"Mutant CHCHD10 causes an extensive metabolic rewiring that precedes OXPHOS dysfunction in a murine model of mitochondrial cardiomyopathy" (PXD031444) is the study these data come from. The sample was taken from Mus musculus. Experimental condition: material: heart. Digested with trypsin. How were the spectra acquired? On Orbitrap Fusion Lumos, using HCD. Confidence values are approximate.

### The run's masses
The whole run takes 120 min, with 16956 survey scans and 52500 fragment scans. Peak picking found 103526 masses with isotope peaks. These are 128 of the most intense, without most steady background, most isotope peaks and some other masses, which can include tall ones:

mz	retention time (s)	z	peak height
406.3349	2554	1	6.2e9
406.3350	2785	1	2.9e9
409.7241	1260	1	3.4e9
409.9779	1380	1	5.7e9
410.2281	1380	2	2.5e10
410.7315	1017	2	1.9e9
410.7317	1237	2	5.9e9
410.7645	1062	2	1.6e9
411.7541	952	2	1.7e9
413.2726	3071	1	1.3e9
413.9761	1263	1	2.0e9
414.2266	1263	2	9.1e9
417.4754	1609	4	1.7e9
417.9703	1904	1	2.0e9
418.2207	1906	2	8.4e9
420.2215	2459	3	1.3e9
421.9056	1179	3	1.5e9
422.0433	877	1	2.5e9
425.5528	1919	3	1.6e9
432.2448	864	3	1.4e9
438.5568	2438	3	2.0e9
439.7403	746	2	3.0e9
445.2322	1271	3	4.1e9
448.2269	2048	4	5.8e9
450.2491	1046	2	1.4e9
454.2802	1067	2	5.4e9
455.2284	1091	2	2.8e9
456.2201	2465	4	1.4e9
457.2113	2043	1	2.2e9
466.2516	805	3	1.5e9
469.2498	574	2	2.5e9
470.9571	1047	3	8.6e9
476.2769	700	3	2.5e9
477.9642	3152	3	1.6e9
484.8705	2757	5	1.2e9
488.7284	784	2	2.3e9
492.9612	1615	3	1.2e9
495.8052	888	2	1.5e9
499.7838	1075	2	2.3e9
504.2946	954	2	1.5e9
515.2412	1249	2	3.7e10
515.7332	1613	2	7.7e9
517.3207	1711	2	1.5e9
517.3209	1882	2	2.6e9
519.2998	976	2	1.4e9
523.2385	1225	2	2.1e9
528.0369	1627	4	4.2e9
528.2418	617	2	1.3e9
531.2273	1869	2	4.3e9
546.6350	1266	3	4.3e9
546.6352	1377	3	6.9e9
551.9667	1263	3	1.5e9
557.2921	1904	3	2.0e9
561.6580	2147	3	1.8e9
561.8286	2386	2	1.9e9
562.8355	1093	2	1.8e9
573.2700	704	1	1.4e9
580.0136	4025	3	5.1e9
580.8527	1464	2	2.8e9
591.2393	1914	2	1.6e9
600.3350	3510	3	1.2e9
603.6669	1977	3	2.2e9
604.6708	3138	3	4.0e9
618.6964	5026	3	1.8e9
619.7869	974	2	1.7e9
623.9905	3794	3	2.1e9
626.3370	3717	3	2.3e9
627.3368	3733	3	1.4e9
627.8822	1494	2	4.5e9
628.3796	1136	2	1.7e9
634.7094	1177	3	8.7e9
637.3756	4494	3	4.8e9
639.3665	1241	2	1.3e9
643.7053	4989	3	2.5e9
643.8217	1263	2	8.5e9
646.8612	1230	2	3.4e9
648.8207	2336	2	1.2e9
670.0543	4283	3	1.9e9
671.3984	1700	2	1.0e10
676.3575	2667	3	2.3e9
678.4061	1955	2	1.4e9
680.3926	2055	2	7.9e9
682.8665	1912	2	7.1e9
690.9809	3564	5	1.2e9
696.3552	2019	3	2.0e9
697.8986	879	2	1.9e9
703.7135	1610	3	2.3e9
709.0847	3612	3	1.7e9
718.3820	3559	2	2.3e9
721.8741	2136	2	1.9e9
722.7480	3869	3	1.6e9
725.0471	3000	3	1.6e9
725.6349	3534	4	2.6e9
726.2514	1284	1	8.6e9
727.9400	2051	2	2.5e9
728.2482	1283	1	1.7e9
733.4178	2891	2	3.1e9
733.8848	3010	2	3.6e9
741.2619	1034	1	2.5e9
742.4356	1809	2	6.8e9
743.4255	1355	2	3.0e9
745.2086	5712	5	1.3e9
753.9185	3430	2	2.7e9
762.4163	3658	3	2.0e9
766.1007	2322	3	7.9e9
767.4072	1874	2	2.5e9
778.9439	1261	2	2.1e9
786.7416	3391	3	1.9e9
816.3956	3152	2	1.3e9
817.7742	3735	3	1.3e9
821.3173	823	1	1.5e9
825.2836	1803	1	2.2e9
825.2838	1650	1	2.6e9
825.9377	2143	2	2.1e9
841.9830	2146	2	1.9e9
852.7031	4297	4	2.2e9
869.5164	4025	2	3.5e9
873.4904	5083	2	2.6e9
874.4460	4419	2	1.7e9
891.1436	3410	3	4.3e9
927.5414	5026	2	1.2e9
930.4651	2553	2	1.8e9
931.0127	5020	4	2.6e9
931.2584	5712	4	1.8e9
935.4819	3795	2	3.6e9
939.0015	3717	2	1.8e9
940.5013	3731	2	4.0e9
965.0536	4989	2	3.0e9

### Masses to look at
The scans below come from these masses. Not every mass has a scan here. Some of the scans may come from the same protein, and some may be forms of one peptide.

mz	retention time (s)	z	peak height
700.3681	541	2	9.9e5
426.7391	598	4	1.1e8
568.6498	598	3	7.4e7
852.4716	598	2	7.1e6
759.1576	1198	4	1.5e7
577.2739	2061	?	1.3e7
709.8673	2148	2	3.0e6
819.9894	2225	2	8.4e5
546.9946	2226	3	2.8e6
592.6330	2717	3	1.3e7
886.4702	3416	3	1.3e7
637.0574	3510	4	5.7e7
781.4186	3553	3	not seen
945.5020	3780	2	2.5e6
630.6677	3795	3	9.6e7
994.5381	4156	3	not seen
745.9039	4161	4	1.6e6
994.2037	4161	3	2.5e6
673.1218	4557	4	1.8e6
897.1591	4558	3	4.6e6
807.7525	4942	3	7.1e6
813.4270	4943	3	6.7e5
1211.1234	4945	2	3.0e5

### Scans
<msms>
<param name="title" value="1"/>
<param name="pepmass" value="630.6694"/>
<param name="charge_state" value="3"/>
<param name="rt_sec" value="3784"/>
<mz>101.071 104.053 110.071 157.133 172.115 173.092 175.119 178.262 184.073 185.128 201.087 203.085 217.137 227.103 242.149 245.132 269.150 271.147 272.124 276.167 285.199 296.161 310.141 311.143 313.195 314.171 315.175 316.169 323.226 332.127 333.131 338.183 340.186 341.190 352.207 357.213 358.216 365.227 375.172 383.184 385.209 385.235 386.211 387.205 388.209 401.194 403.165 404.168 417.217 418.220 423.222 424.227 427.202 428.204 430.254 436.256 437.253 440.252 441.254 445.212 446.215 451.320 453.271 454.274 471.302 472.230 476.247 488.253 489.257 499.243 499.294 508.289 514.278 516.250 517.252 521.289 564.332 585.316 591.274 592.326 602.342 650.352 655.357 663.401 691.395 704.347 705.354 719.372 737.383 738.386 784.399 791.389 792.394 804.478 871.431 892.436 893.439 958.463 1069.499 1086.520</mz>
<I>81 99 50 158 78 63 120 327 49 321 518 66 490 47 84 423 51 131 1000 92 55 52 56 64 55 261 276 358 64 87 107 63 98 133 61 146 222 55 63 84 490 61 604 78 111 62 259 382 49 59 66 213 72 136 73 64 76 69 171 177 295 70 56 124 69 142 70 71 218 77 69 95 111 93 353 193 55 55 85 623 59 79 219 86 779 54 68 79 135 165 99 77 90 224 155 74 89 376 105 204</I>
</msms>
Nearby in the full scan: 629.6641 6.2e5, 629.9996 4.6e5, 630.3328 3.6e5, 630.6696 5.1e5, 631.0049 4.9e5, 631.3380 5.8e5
Best match: [+304.2071]-SEAVLQSSEFAVYR
Assignment confidence: near certain
Next best: none
From: Dystrophin (Dmd, P11531)
Peak assignments: 691.40 = b4, 592.33 = b3, 958.46 = y8, 804.48 = b5, 655.36 = y5, 1086.52 = y9, 521.29 = b2, 871.43 = y7, 175.12 = y1, 1069.50 = y9-NH3, 784.40 = y6, 508.29 = y4, 663.40 = a4, 101.07 = Q immonium, 437.25 = y3, 338.18 = y2, 564.33 = a3

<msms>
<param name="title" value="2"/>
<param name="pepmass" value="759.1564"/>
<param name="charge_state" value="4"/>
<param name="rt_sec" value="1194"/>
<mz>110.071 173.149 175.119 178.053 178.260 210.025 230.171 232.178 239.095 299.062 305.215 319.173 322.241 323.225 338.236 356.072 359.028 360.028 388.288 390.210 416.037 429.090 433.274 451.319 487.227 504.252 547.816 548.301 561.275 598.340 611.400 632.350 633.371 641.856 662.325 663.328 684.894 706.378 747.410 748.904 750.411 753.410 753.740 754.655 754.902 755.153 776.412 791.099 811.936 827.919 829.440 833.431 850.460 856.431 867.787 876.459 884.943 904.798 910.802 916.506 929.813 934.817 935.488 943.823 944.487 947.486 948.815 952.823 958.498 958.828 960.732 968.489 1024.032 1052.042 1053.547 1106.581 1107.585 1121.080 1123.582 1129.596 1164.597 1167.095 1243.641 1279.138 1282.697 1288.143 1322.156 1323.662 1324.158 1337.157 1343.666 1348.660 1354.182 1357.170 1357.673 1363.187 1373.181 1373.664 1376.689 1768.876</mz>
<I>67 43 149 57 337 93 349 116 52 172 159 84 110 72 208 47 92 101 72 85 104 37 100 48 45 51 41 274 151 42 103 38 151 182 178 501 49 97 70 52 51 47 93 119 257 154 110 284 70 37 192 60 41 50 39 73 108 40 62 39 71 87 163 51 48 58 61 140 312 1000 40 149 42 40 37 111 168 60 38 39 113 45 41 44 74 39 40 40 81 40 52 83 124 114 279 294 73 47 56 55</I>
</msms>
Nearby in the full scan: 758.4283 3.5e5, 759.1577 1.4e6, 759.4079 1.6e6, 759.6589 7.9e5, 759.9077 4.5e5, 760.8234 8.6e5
Best match: [+304.2071]-QDDLGK[+304.2071]GGNEESTK[+304.2071]TGNAGSR
Assignment confidence: near certain
Next best: none
From: Superoxide dismutase [Cu-Zn] (Sod1, P08228)
Peak assignments: 663.33 = b3, 791.10 = y18+++, 548.30 = b2, 754.90 = prec-NH3++++, 829.44 = y19+++, 641.86 = y10++, 662.33 = y7, 305.22 = cleaved tag, 755.15 = prec-NH3++++ iso1, 561.28 = y6, 633.37 = b6++, 175.12 = y1, 754.66 = prec-H2O++++, 776.41 = b4, 884.94 = y15++, 433.27 = b1, 706.38 = y11++, 753.74 = y17+++ iso1, 390.21 = y4, 319.17 = y3, 1282.70 = y10, 876.46 = b11++, 811.94 = b10++, 747.41 = b9++, 1121.08 = y17-NH3++, 833.43 = b5, 1768.88 = y15, 504.25 = y5, 856.43 = y14++, 753.41 = y17+++, 487.23 = y5-NH3, 598.34 = y9++, 547.82 = y8++, 867.79 = y20+++, 1129.60 = y17++, 827.92 = y13++

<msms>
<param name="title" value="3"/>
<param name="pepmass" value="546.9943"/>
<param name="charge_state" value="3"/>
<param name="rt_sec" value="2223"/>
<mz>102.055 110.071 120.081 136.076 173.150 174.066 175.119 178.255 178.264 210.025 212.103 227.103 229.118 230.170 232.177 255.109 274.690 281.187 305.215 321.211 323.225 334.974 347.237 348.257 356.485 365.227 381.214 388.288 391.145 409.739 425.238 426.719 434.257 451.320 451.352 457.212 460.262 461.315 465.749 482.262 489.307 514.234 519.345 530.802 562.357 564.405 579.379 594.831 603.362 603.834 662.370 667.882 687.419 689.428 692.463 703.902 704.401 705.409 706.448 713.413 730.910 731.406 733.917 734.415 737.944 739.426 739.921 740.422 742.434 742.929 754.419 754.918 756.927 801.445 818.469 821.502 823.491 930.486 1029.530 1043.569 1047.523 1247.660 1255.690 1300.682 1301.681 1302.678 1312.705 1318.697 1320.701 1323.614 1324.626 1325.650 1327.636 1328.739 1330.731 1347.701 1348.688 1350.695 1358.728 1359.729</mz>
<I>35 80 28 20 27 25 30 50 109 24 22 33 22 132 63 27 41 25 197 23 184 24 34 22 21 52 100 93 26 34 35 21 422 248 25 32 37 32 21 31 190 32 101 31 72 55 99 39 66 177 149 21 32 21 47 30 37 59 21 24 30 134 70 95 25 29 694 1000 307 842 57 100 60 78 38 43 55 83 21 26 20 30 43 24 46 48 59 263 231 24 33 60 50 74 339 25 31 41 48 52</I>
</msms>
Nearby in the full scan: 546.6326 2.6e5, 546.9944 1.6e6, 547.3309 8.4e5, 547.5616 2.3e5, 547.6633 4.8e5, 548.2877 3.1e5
Best match: [+304.2071]-EIDRELQK[+304.2071]
Assignment confidence: near certain
Next best: none
From: Dystrophin (Dmd, P11531)
Peak assignments: 434.26 = b1, 451.32 = y1, 305.22 = cleaved tag, 489.31 = y5++, 662.37 = b3, 519.35 = a2, 579.38 = y2, 930.49 = b5-NH3, 801.45 = b4-NH3, 562.36 = y2-NH3, 603.36 = y7++, 692.46 = y3, 821.50 = y4, 594.83 = b7++, 818.47 = b4, 102.06 = E immonium, 409.74 = b4++, 530.80 = b6++, 1043.57 = b6-NH3, 465.75 = b5-NH3++

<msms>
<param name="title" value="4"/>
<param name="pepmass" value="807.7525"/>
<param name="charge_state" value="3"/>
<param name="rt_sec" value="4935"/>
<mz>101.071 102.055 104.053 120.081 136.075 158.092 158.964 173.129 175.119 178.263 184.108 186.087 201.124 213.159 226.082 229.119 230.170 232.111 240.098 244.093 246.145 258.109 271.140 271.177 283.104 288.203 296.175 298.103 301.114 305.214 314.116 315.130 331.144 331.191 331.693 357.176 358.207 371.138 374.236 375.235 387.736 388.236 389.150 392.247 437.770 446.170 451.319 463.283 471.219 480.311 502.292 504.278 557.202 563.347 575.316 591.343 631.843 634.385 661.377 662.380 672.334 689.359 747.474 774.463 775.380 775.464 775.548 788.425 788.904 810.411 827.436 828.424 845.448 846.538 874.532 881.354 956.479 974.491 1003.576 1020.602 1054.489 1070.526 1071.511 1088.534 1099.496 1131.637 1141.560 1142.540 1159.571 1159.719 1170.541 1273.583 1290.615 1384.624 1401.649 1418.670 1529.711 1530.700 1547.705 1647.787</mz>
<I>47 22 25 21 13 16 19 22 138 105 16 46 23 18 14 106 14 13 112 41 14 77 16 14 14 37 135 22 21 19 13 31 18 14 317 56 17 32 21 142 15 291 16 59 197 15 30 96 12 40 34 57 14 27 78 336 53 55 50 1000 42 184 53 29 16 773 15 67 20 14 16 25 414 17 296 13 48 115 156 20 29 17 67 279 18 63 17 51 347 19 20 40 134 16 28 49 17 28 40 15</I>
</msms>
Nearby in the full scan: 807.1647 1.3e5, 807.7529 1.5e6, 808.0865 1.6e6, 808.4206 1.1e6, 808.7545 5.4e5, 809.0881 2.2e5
Best match: [+304.2071]-SAQALVEQMANEGVNAESIR
Assignment confidence: near certain
Next best: none
From: Dystrophin (Dmd, P11531)
Peak assignments: 662.38 = b4, 775.46 = b5, 845.45 = y8, 1159.57 = y11, 591.34 = b3, 874.53 = b6, 1088.53 = y10, 689.36 = y6, 1003.58 = b7, 375.24 = y3, 175.12 = y1, 1290.62 = y12, 974.49 = y9, 240.10 = int. EQ-H2O, 229.12 = int. VE, 463.28 = b2, 575.32 = y5, 258.11 = int. EQ, 788.43 = y7, 1071.51 = y10-NH3, 1131.64 = b8, 392.25 = b1, 504.28 = y4, 357.18 = int. VEQ, 634.39 = a4, 747.47 = a5, 1142.54 = y11-NH3, 1418.67 = y13, 956.48 = y9-H2O, 101.07 = Q immonium, 186.09 = int. AN, 672.33 = y6-NH3, 244.09 = int. NE, 1273.58 = y12-NH3, 1547.71 = y14, 288.20 = y2, 371.14 = int. EQM-H2O, 315.13 = int. ANE, 1401.65 = y13-NH3, 1530.70 = y14-NH3, 563.35 = a3, 104.05 = M immonium, 828.42 = y8-NH3, 201.12 = int. SI, 102.06 = E immonium, 173.13 = int. SI-CO, 301.11 = int. NEG, 305.21 = cleaved tag, 331.14 = int. QMA, 213.16 = int. LV, 1141.56 = y11-H2O, 358.21 = y3-NH3, 846.54 = a6, 1529.71 = y14-H2O, 1070.53 = y10-H2O, 158.09 = y1-NH3, 389.15 = int. EQM, 827.44 = y8-H2O, 271.14 = int. AQA, 446.17 = int. MANE, 226.08 = int. NE-H2O, 271.18 = y2-NH3, 283.10 = int. NEG-H2O

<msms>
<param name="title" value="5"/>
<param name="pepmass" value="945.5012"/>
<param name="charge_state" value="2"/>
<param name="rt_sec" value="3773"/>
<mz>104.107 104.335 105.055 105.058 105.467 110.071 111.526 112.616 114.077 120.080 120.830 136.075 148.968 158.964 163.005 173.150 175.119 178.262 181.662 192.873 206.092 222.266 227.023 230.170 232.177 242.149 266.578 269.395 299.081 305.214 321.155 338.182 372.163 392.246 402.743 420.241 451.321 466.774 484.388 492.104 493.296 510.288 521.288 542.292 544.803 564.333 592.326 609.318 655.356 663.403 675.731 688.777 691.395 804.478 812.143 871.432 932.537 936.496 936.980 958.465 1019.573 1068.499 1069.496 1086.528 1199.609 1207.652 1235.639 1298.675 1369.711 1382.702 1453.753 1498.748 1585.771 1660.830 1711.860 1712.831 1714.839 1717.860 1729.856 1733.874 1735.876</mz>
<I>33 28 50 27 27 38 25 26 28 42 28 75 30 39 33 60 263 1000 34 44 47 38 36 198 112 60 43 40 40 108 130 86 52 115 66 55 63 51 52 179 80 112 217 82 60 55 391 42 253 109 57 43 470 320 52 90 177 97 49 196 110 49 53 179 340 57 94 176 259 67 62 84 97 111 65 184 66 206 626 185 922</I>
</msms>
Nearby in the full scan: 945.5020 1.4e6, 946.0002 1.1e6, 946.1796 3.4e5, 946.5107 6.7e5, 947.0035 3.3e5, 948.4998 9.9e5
Same neutral mass as scan 1, in a different charge state and at about the same time. Shared peaks include scan 1's b4, b5, y1, y2, y5, y7, y8 and y9.
Best match: [+304.2071]-SEAVLQSSEFAVYR
Assignment confidence: near certain
Next best: none
From: Dystrophin (Dmd, P11531)
Peak assignments: 691.40 = b4, 592.33 = b3, 1199.61 = y10, 804.48 = b5, 175.12 = y1, 1369.71 = y12, 655.36 = y5, 521.29 = b2, 958.47 = y8, 1086.53 = y9, 932.54 = b6, 1298.68 = y11, 321.16 = y2-NH3, 392.25 = b1, 1019.57 = b7, 663.40 = a4, 305.21 = cleaved tag, 936.50 = prec-H2O++, 1235.64 = b9, 871.43 = y7, 338.18 = y2, 1498.75 = y13, 493.30 = a2, 136.08 = Y immonium, 1382.70 = b10, 1453.75 = b11, 242.15 = int. LQ, 1207.65 = a9, 564.33 = a3, 1069.50 = y9-NH3, 936.98 = prec-NH3++, 120.08 = F immonium

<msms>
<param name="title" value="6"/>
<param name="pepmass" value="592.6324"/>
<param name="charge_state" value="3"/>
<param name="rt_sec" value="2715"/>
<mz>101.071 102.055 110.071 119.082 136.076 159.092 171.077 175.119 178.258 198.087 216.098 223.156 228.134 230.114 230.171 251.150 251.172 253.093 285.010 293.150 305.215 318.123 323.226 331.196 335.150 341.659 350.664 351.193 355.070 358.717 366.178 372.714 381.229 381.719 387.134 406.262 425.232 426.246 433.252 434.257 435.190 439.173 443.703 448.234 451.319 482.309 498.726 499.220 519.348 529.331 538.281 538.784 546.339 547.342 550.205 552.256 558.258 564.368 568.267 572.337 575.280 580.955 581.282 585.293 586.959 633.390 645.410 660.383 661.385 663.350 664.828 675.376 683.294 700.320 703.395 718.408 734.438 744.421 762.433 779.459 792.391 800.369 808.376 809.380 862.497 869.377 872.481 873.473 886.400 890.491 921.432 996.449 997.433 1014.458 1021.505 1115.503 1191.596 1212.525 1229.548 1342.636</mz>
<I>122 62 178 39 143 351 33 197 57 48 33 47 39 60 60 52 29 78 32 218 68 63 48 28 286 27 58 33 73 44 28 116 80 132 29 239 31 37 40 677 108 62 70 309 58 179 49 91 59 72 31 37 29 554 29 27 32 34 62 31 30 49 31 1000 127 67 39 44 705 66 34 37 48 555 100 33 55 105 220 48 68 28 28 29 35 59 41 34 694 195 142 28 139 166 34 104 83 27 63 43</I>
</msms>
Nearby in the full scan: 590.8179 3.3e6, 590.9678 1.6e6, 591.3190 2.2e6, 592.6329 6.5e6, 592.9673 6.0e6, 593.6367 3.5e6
Best match: [+304.2071]-ELNTQWDHIC[+57.0215]R
Assignment confidence: near certain
Next best: none
From: Dystrophin (Dmd, P11531)
Peak assignments: 585.29 = y4, 661.39 = b3, 886.40 = y6, 434.26 = b1, 700.32 = y5, 547.34 = b2, 159.09 = W immonium, 448.23 = y3, 335.15 = y2, 406.26 = a1, 762.43 = b4, 293.15 = y4++, 175.12 = y1, 890.49 = b5, 110.07 = H immonium, 1014.46 = y7, 997.43 = y7-NH3, 586.96 = prec-NH3+++, 101.07 = Q immonium, 435.19 = y6-NH3++, 744.42 = b4-H2O, 1115.50 = y8, 499.22 = y7-NH3++, 1191.60 = b7, 253.09 = int. DH, 529.33 = b2-H2O, 443.70 = y6++, 305.22 = cleaved tag, 792.39 = b10-H2O++, 633.39 = a3, 318.12 = y2-NH3, 1229.55 = y9, 439.17 = int. WDH, 102.06 = E immonium, 568.27 = y4-NH3, 230.11 = int. TQ, 519.35 = a2, 869.38 = y6-NH3, 350.66 = y5++, 734.44 = a4, 251.15 = int. HI, 498.73 = y7-H2O++, 683.29 = y5-NH3, 198.09 = int. NT-H2O, 223.16 = int. HI-CO, 1342.64 = y10, 872.48 = b5-H2O, 228.13 = int. LN, 862.50 = a5, 873.47 = b5-NH3, 664.83 = b8++, 216.10 = int. NT, 558.26 = y8++, 996.45 = y7-H2O, 366.18 = int. DHI, 1212.53 = y9-NH3, 552.26 = int. WDHI, 341.66 = y5-H2O++

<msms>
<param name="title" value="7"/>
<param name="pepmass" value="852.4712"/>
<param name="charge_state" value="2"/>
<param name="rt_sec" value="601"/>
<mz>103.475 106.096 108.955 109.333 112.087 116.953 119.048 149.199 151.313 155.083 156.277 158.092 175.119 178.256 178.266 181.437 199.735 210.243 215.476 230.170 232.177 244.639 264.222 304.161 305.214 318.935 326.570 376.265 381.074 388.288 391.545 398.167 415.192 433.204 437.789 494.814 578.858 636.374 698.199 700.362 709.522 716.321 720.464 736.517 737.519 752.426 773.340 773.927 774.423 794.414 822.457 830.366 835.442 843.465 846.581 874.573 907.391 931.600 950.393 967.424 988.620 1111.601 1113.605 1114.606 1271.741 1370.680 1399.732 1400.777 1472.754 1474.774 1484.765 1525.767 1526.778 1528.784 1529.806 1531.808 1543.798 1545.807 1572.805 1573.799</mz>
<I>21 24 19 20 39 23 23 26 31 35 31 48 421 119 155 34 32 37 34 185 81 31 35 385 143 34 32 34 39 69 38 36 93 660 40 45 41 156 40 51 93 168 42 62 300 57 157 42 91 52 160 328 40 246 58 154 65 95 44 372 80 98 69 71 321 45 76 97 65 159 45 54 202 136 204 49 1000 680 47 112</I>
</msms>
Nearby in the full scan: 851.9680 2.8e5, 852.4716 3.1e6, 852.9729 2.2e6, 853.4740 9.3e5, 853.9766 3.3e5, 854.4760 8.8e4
Best match: [+304.2071]-K[+304.2071]HGGPADEER
Assignment confidence: near certain
Next best: none
From: Superoxide dismutase [Cu-Zn] (Sod1, P08228)
Peak assignments: 433.20 = y3, 175.12 = y1, 304.16 = y2, 967.42 = y9, 830.37 = y8, 1271.74 = b7, 737.52 = b1, 843.47 = prec-H2O++, 1529.81 = b9, 716.32 = y6, 773.34 = y7, 636.37 = b7++, 874.57 = b2, 305.21 = cleaved tag, 1400.78 = b8, 931.60 = b3, 415.19 = y3-H2O, 709.52 = a1, 988.62 = b4, 846.58 = a2, 158.09 = y1-NH3, 950.39 = y9-NH3, 578.86 = b6++, 112.09 = R-NH3 immonium, 155.08 = int. GP

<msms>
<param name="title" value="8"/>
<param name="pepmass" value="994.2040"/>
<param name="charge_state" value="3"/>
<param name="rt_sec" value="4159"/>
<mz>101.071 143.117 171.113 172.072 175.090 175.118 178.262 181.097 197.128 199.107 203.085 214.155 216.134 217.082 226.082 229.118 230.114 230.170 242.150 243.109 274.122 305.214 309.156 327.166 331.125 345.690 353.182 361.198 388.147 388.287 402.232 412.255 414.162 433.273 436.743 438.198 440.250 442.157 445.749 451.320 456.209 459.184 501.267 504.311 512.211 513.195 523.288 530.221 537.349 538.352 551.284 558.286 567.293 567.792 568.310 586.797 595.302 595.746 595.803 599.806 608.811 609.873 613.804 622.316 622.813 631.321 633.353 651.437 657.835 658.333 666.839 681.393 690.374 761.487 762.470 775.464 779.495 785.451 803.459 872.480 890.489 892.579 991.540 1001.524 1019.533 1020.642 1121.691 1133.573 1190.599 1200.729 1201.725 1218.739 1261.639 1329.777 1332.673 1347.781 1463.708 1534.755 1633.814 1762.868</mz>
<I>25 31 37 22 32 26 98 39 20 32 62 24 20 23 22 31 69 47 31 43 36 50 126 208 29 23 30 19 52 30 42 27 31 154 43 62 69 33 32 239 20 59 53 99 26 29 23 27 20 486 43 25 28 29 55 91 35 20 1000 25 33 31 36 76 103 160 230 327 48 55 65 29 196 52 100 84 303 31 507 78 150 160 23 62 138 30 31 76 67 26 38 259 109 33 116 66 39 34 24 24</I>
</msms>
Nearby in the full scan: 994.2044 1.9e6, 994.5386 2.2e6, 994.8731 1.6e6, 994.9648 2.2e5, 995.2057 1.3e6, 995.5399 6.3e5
Best match: [+304.2071]-QAEGLSENGAAMAVEPTQIQLSK[+304.2071]
Assignment confidence: near certain
Next best: none
From: Dystrophin (Dmd, P11531)
Peak assignments: 803.46 = b5, 538.35 = y2, 651.44 = y3, 779.50 = y4, 1218.74 = y8, 451.32 = y1, 633.35 = b3, 327.17 = int. PTQ, 690.37 = b4, 892.58 = y5, 433.27 = b1, 890.49 = b6, 1019.53 = b7, 309.16 = int. PTQ-H2O, 1332.67 = b11, 1261.64 = b10, 762.47 = y4-NH3, 504.31 = b2, 775.46 = a5, 872.48 = b6-H2O, 1133.57 = b8, 440.25 = int. PTQI, 230.11 = int. TQ, 1190.60 = b9, 1347.78 = y9, 203.09 = int. AM, 1001.52 = b7-H2O, 568.31 = int. PTQIQ, 761.49 = y4-H2O, 388.15 = int. SENG, 305.21 = cleaved tag, 243.11 = int. NGA, 181.10 = int. PT-H2O, 1463.71 = b12, 1201.73 = y8-H2O iso1, 171.11 = int. GL, 274.12 = int. AAM, 1534.76 = b13, 1329.78 = y9-H2O, 175.09 = int. AM-CO, 199.11 = int. PT, 143.12 = int. GL-CO, 785.45 = b5-H2O, 1121.69 = y7, 229.12 = int. VE, 609.87 = y8++, 242.15 = int. QI, 1020.64 = y6, 681.39 = int. PTQIQL, 331.13 = int. SEN, 1200.73 = y8-H2O, 101.07 = Q immonium, 214.16 = int. QI-CO, 1633.81 = b14, 1762.87 = b15, 991.54 = a7, 217.08 = int. SE, 172.07 = int. NG, 456.21 = int. EPTQ

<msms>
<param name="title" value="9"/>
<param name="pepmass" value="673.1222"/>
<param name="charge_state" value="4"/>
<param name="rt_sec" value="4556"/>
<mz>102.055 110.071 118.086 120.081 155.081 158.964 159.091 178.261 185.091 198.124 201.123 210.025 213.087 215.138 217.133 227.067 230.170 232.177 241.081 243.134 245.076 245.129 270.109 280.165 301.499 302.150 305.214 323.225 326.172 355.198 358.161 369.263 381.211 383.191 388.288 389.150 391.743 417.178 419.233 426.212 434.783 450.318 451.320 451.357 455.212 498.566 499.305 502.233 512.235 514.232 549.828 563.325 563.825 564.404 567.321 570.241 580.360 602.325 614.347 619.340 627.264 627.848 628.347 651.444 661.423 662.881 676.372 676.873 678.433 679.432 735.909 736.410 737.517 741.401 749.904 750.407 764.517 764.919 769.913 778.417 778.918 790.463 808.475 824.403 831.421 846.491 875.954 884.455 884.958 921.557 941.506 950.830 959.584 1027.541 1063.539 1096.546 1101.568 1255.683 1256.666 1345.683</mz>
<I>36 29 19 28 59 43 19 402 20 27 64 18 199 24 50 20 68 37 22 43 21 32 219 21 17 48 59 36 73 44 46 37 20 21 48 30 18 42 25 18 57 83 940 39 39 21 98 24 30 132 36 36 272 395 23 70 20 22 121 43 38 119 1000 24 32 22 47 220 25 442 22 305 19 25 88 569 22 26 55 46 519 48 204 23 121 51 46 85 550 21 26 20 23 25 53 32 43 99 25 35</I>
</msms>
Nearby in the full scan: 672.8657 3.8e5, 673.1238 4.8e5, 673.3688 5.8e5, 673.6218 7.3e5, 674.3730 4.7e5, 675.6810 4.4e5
Best match: [+304.2071]-K[+304.2071]MEEEPFGPDLEDLK[+304.2071]
Assignment confidence: near certain
Next best: none
From: Dystrophin (Dmd, P11531)
Peak assignments: 628.35 = b5++, 451.32 = y1, 750.41 = b7++, 884.96 = b10++, 778.92 = b8++, 679.43 = y3, 564.40 = y2, 563.83 = b4++, 676.87 = b6++, 270.11 = int. GPD, 808.48 = y4, 213.09 = int. PD, 514.23 = int. PFGPD, 1255.68 = b5, 499.31 = b3++, 326.17 = int. PDL, 570.24 = int. PDLED, 155.08 = int. GP, 305.21 = cleaved tag, 434.78 = b2++, 769.91 = b8-H2O++, 1063.54 = b13++, 217.13 = int. PF-CO, 302.15 = int. PFG, 790.46 = y4-H2O, 358.16 = int. DLE, 875.95 = b10-H2O++, 243.13 = int. LE, 619.34 = b5-H2O++, 417.18 = int. FGPD, 455.21 = int. PDLE, 369.26 = b1++, 102.06 = E immonium, 661.42 = y3-H2O, 245.13 = int. PF, 120.08 = F immonium, 941.51 = b11++, 741.40 = b7-H2O++, 215.14 = int. LE-CO, 567.32 = y7++, 921.56 = y5, 383.19 = int. GPDL, 245.08 = int. ED, 227.07 = int. ED-H2O, 185.09 = int. PD-CO, 737.52 = b1

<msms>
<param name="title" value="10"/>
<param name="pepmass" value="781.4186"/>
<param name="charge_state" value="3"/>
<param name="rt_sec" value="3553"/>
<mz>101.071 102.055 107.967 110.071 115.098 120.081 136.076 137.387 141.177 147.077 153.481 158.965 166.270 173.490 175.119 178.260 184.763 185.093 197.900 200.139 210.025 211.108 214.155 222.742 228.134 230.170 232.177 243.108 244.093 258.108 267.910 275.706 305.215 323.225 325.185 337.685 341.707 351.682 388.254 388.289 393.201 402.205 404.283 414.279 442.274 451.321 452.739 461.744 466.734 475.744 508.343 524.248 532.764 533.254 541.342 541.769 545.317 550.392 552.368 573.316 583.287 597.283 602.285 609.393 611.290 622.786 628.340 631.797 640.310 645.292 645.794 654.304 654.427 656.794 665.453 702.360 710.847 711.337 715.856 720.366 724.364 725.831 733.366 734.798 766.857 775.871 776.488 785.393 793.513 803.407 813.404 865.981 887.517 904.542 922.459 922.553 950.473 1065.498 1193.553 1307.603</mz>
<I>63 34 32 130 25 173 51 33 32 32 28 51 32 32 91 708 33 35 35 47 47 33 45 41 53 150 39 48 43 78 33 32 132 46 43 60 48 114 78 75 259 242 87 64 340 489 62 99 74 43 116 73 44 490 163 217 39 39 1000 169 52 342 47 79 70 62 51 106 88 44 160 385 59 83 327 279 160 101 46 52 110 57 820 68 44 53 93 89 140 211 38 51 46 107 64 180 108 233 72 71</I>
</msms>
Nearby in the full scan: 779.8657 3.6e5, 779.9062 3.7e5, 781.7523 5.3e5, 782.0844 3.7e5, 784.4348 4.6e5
Best match: [+304.2071]-HMETFDQNIEQITK[+304.2071]
Assignment confidence: near certain
Next best: none
From: Dystrophin (Dmd, P11531)
Peak assignments: 552.37 = y2, 533.25 = b6++, 451.32 = y1, 654.30 = b8++, 597.28 = b7++, 442.27 = b1, 665.45 = y3, 702.36 = b3, 393.20 = b4-H2O++, 402.21 = b4++, 1065.50 = b6, 803.41 = b4, 922.55 = y5, 120.08 = F immonium, 573.32 = b2, 710.85 = b9++, 645.79 = b8-NH3++, 793.51 = y4, 305.22 = cleaved tag, 110.07 = H immonium, 351.68 = b3++, 950.47 = b5, 904.54 = y5-H2O, 776.49 = y4-NH3, 785.39 = b4-H2O, 258.11 = int. EQ, 388.25 = y4-H2O++, 466.73 = b5-H2O++, 524.25 = b6-H2O++, 1193.55 = b7, 1307.60 = b8, 414.28 = a1, 101.07 = Q immonium, 228.13 = int. NI, 243.11 = int. QN, 200.14 = int. NI-CO, 766.86 = b10-NH3++, 244.09 = int. DQ, 475.74 = b5++, 545.32 = a2, 102.06 = E immonium

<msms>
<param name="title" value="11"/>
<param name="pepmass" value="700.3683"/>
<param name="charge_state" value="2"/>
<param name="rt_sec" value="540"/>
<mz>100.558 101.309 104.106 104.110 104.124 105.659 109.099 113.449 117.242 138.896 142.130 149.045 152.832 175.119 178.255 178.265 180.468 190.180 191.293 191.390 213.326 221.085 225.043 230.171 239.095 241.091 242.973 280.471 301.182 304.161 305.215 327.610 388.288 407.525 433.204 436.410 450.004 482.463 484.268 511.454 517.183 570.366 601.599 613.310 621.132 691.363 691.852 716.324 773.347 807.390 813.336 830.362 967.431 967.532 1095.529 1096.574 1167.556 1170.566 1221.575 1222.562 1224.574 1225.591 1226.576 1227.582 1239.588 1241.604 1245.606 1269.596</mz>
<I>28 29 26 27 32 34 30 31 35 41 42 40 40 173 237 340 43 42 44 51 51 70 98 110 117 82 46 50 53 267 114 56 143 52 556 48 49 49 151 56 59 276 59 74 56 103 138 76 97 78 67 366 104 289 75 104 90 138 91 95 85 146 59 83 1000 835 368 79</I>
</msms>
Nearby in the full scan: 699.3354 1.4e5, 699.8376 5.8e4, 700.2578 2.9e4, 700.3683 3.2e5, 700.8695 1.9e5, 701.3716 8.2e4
Best match: K[+304.2071]HGGPADEER
Assignment confidence: toss-up
Next best: [+304.2071]-KHGGPADEER (long shot)
From: Superoxide dismutase [Cu-Zn] (Sod1, P08228)
Peak assignments (top candidate): 433.20 = y3, 830.36 = y8, 967.53 = b7, 570.37 = b2, 304.16 = y2, 175.12 = y1, 484.27 = b7++, 1225.59 = b9, 691.85 = prec-NH3++, 305.22 = cleaved tag, 1096.57 = b8, 967.43 = y9, 691.36 = prec-H2O++, 773.35 = y7, 716.32 = y6, 613.31 = b9++, 813.34 = y8-NH3

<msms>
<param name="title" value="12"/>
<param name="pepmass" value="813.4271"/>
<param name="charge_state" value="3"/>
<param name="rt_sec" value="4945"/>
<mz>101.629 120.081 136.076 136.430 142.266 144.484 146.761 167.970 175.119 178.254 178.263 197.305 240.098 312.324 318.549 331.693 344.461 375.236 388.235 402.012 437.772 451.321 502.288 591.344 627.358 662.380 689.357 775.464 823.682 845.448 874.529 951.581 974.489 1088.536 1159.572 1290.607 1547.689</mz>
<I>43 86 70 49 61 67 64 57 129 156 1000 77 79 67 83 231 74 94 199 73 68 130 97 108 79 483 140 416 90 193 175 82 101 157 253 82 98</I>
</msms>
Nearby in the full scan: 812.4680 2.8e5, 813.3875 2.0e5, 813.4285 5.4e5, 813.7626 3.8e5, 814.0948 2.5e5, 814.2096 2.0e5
Best match: [+304.2071]-SAQALVEQM[+15.9949]ANEGVNAESIR with an M+1 precursor
Assignment confidence: very likely
Next best: none
From: Dystrophin (Dmd, P11531)
Peak assignments: 662.38 = b4, 775.46 = b5, 1159.57 = y11, 845.45 = y8, 874.53 = b6, 1088.54 = y10, 689.36 = y6, 175.12 = y1, 591.34 = b3, 974.49 = y9, 375.24 = y3

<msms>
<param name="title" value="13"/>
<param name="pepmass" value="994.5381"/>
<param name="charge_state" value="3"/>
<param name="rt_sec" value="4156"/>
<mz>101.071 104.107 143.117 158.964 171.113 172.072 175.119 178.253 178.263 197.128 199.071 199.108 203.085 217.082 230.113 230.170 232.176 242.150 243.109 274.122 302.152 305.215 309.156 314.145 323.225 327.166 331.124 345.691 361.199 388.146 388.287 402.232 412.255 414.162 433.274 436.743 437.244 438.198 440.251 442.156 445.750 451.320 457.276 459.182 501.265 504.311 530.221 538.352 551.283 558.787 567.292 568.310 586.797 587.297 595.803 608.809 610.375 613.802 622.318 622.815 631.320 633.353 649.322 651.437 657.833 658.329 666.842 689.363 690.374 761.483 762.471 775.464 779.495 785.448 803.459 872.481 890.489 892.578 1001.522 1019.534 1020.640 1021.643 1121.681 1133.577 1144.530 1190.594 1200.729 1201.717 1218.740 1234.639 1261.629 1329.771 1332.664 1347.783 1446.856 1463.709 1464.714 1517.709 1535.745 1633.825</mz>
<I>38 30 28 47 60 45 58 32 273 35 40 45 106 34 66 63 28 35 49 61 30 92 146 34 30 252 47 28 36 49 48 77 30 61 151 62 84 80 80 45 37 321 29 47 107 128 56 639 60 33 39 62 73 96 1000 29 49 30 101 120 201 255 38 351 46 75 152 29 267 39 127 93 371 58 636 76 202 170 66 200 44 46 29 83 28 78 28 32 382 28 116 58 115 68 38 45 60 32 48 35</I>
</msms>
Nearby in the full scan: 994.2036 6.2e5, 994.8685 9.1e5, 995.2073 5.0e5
Best match: [+304.2071]-QAEGLSENGAAMAVEPTQIQLSK[+304.2071] with an M+1 precursor
Assignment confidence: near certain
Next best: none
From: Dystrophin (Dmd, P11531)
Peak assignments: 538.35 = y2, 803.46 = b5, 1218.74 = y8, 779.50 = y4, 651.44 = y3, 451.32 = y1, 690.37 = b4, 633.35 = b3, 327.17 = int. PTQ, 890.49 = b6, 1019.53 = b7, 892.58 = y5, 433.27 = b1, 309.16 = int. PTQ-H2O, 504.31 = b2, 762.47 = y4-NH3, 1261.63 = b10, 1332.66 = b11, 203.09 = int. AM, 775.46 = a5, 305.22 = cleaved tag, 1133.58 = b8, 440.25 = int. PTQI, 1190.59 = b9, 872.48 = b6-H2O, 1347.78 = y9, 230.11 = int. TQ, 1001.52 = b7-H2O, 568.31 = int. PTQIQ, 274.12 = int. AAM, 1464.71 = b12 iso1, 171.11 = int. GL, 785.45 = b5-H2O, 1329.77 = y9-H2O, 388.15 = int. SENG, 243.11 = int. NGA, 331.12 = int. SEN, 1021.64 = y6 iso1, 199.11 = int. PT, 172.07 = int. NG, 1463.71 = b12, 1020.64 = y6, 199.07 = int. SE-H2O, 761.48 = y4-H2O, 1446.86 = y10, 101.07 = Q immonium, 242.15 = int. QI, 1633.83 = b14, 217.08 = int. SE, 314.15 = int. NGAA, 1201.72 = y8-NH3, 302.15 = int. MAV, 1121.68 = y7, 1200.73 = y8-H2O, 143.12 = int. GL-CO

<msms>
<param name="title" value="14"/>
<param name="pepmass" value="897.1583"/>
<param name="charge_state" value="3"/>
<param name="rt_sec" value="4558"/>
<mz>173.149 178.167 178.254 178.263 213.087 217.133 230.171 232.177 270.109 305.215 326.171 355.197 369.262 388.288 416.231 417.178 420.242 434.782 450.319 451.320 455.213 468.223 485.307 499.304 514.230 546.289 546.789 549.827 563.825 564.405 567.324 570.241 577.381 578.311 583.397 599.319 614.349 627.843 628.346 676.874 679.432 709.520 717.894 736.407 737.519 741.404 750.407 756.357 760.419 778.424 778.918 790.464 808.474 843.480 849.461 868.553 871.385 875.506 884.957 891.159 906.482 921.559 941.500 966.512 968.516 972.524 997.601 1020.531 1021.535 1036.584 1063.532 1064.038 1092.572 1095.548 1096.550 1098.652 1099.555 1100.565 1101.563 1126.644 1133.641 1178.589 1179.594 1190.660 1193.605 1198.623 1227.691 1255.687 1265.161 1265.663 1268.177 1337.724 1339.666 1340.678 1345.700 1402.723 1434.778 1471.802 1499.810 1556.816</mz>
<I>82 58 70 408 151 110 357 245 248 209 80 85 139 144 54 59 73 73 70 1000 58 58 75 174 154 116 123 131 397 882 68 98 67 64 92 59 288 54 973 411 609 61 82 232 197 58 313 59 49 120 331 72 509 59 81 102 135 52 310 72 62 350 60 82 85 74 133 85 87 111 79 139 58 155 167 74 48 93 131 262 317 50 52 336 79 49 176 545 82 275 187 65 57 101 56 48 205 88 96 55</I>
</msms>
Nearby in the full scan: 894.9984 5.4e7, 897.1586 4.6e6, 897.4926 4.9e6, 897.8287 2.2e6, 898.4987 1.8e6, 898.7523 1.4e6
The same neutral mass as scan 9, in a different charge state and at about the same time. Shared peaks include scan 9's b11++, b13++, y1, y2, y3, y4, y5 and y7++.
Best match: [+304.2071]-K[+304.2071]MEEEPFGPDLEDLK[+304.2071]
Assignment confidence: near certain
Next best: none
From: Dystrophin (Dmd, P11531)
Peak assignments: 451.32 = y1, 628.35 = b5++, 564.41 = y2, 679.43 = y3, 1255.69 = b5, 808.47 = y4, 676.87 = b6++, 563.83 = b4++, 921.56 = y5, 1190.66 = y8, 778.92 = b8++, 1133.64 = y7, 750.41 = b7++, 884.96 = b10++, 1126.64 = b4, 270.11 = int. GPD, 305.22 = cleaved tag, 1434.78 = y10, 737.52 = b1, 1227.69 = a5, 499.30 = b3++, 514.23 = int. PFGPD, 213.09 = int. PD, 369.26 = b1++, 1064.04 = b13++ iso1, 997.60 = b3, 1036.58 = y6, 868.55 = b2, 570.24 = int. PDLED, 1499.81 = b7, 717.89 = y10++, 326.17 = int. PDL, 1063.53 = b13++, 1098.65 = a4, 434.78 = b2++, 891.16 = prec-H2O+++, 790.46 = y4-H2O, 567.32 = y7++, 1337.72 = y9, 709.52 = a1, 941.50 = b11++, 417.18 = int. FGPD, 741.40 = b7-H2O++, 455.21 = int. PDLE, 1556.82 = b8

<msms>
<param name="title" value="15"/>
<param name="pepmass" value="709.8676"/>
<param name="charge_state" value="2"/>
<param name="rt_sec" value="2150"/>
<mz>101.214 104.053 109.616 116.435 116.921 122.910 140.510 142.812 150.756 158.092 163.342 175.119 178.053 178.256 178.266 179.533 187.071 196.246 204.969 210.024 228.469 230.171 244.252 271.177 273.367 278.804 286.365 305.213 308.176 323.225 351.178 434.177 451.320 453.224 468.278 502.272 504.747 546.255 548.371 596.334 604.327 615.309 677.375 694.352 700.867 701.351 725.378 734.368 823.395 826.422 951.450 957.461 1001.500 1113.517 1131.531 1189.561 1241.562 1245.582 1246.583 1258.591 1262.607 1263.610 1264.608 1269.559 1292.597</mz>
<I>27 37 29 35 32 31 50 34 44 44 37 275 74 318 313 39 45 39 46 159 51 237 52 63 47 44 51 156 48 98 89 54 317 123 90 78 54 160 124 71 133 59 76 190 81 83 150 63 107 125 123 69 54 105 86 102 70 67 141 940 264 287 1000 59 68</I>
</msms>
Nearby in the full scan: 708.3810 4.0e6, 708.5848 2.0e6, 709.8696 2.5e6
Best match: [+304.2071]-YQETMSSIR
Assignment confidence: near certain
Next best: none
From: Dystrophin (Dmd, P11531)
Peak assignments: 175.12 = y1, 694.35 = y6, 305.21 = cleaved tag, 725.38 = b3, 826.42 = b4, 951.45 = y8, 823.40 = y7, 1113.52 = b7-H2O, 468.28 = b1, 1131.53 = b7, 701.35 = prec-NH3++, 700.87 = prec-H2O++, 596.33 = b2, 957.46 = b5, 271.18 = y2-NH3, 158.09 = y1-NH3, 104.05 = M immonium

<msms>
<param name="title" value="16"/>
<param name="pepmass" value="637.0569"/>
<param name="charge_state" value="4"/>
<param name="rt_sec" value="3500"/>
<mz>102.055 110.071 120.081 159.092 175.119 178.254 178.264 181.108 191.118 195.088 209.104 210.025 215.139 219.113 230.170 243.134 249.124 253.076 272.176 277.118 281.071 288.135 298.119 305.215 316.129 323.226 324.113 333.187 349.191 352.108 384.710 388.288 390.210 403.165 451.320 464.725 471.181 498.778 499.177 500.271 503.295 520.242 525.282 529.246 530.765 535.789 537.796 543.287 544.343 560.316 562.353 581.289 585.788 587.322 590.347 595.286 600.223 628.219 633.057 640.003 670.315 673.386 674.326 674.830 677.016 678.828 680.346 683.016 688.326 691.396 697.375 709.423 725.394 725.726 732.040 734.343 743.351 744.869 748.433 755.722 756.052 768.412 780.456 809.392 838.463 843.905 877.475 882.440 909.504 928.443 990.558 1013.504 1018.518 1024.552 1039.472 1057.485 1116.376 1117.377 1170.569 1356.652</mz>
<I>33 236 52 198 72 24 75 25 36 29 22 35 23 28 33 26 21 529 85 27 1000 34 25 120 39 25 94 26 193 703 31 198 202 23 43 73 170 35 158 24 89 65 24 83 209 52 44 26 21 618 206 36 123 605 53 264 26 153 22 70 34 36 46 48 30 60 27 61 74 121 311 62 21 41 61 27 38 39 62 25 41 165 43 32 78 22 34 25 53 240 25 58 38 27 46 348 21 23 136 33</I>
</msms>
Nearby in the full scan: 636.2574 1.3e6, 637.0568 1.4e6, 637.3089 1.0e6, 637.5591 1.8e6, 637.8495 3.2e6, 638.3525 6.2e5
Best match: no peptide assigned

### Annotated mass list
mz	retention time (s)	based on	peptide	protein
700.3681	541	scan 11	K[+304.2071]HGGPADEER (site uncertain)	Sod1
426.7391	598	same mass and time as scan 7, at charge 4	[+304.2071]-K[+304.2071]HGGPADEER	Sod1
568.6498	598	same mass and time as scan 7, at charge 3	[+304.2071]-K[+304.2071]HGGPADEER	Sod1
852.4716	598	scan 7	[+304.2071]-K[+304.2071]HGGPADEER	Sod1
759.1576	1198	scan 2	[+304.2071]-QDDLGK[+304.2071]GGNEESTK[+304.2071]TGNAGSR	Sod1
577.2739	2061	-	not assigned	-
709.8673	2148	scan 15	[+304.2071]-YQETMSSIR	Dmd
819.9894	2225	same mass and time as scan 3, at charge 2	[+304.2071]-EIDRELQK[+304.2071]	Dmd
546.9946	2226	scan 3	[+304.2071]-EIDRELQK[+304.2071]	Dmd
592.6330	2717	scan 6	[+304.2071]-ELNTQWDHIC[+57.0215]R	Dmd
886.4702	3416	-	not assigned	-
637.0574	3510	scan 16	not assigned	-
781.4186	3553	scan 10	[+304.2071]-HMETFDQNIEQITK[+304.2071]	Dmd
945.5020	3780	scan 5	[+304.2071]-SEAVLQSSEFAVYR	Dmd
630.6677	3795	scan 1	[+304.2071]-SEAVLQSSEFAVYR	Dmd
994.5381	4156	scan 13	[+304.2071]-QAEGLSENGAAMAVEPTQIQLSK[+304.2071] with an M+1 precursor	Dmd
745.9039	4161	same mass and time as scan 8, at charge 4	[+304.2071]-QAEGLSENGAAMAVEPTQIQLSK[+304.2071]	Dmd
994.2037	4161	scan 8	[+304.2071]-QAEGLSENGAAMAVEPTQIQLSK[+304.2071]	Dmd
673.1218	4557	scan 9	[+304.2071]-K[+304.2071]MEEEPFGPDLEDLK[+304.2071]	Dmd
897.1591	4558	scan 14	[+304.2071]-K[+304.2071]MEEEPFGPDLEDLK[+304.2071]	Dmd
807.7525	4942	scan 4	[+304.2071]-SAQALVEQMANEGVNAESIR	Dmd
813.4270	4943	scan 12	[+304.2071]-SAQALVEQM[+15.9949]ANEGVNAESIR with an M+1 precursor	Dmd
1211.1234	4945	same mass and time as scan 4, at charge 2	[+304.2071]-SAQALVEQMANEGVNAESIR	Dmd

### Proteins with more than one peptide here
- Scans 1, 3, 4, 5, 6, 8, 9, 10, 12, 13, 14 and 15: 8 peptides of Dystrophin (Dmd, P11531). These scans cover residues 475-489, 740-753, 785-804, 946-954, 1135-1145, 1682-1695, 1916-1923 and 1934-1956 of its 3678 residues.
- Scans 2, 7 and 11: 2 peptides of Superoxide dismutase [Cu-Zn] (Sod1, P08228). These scans cover residues 71-80 and 124-144 of its 154 residues.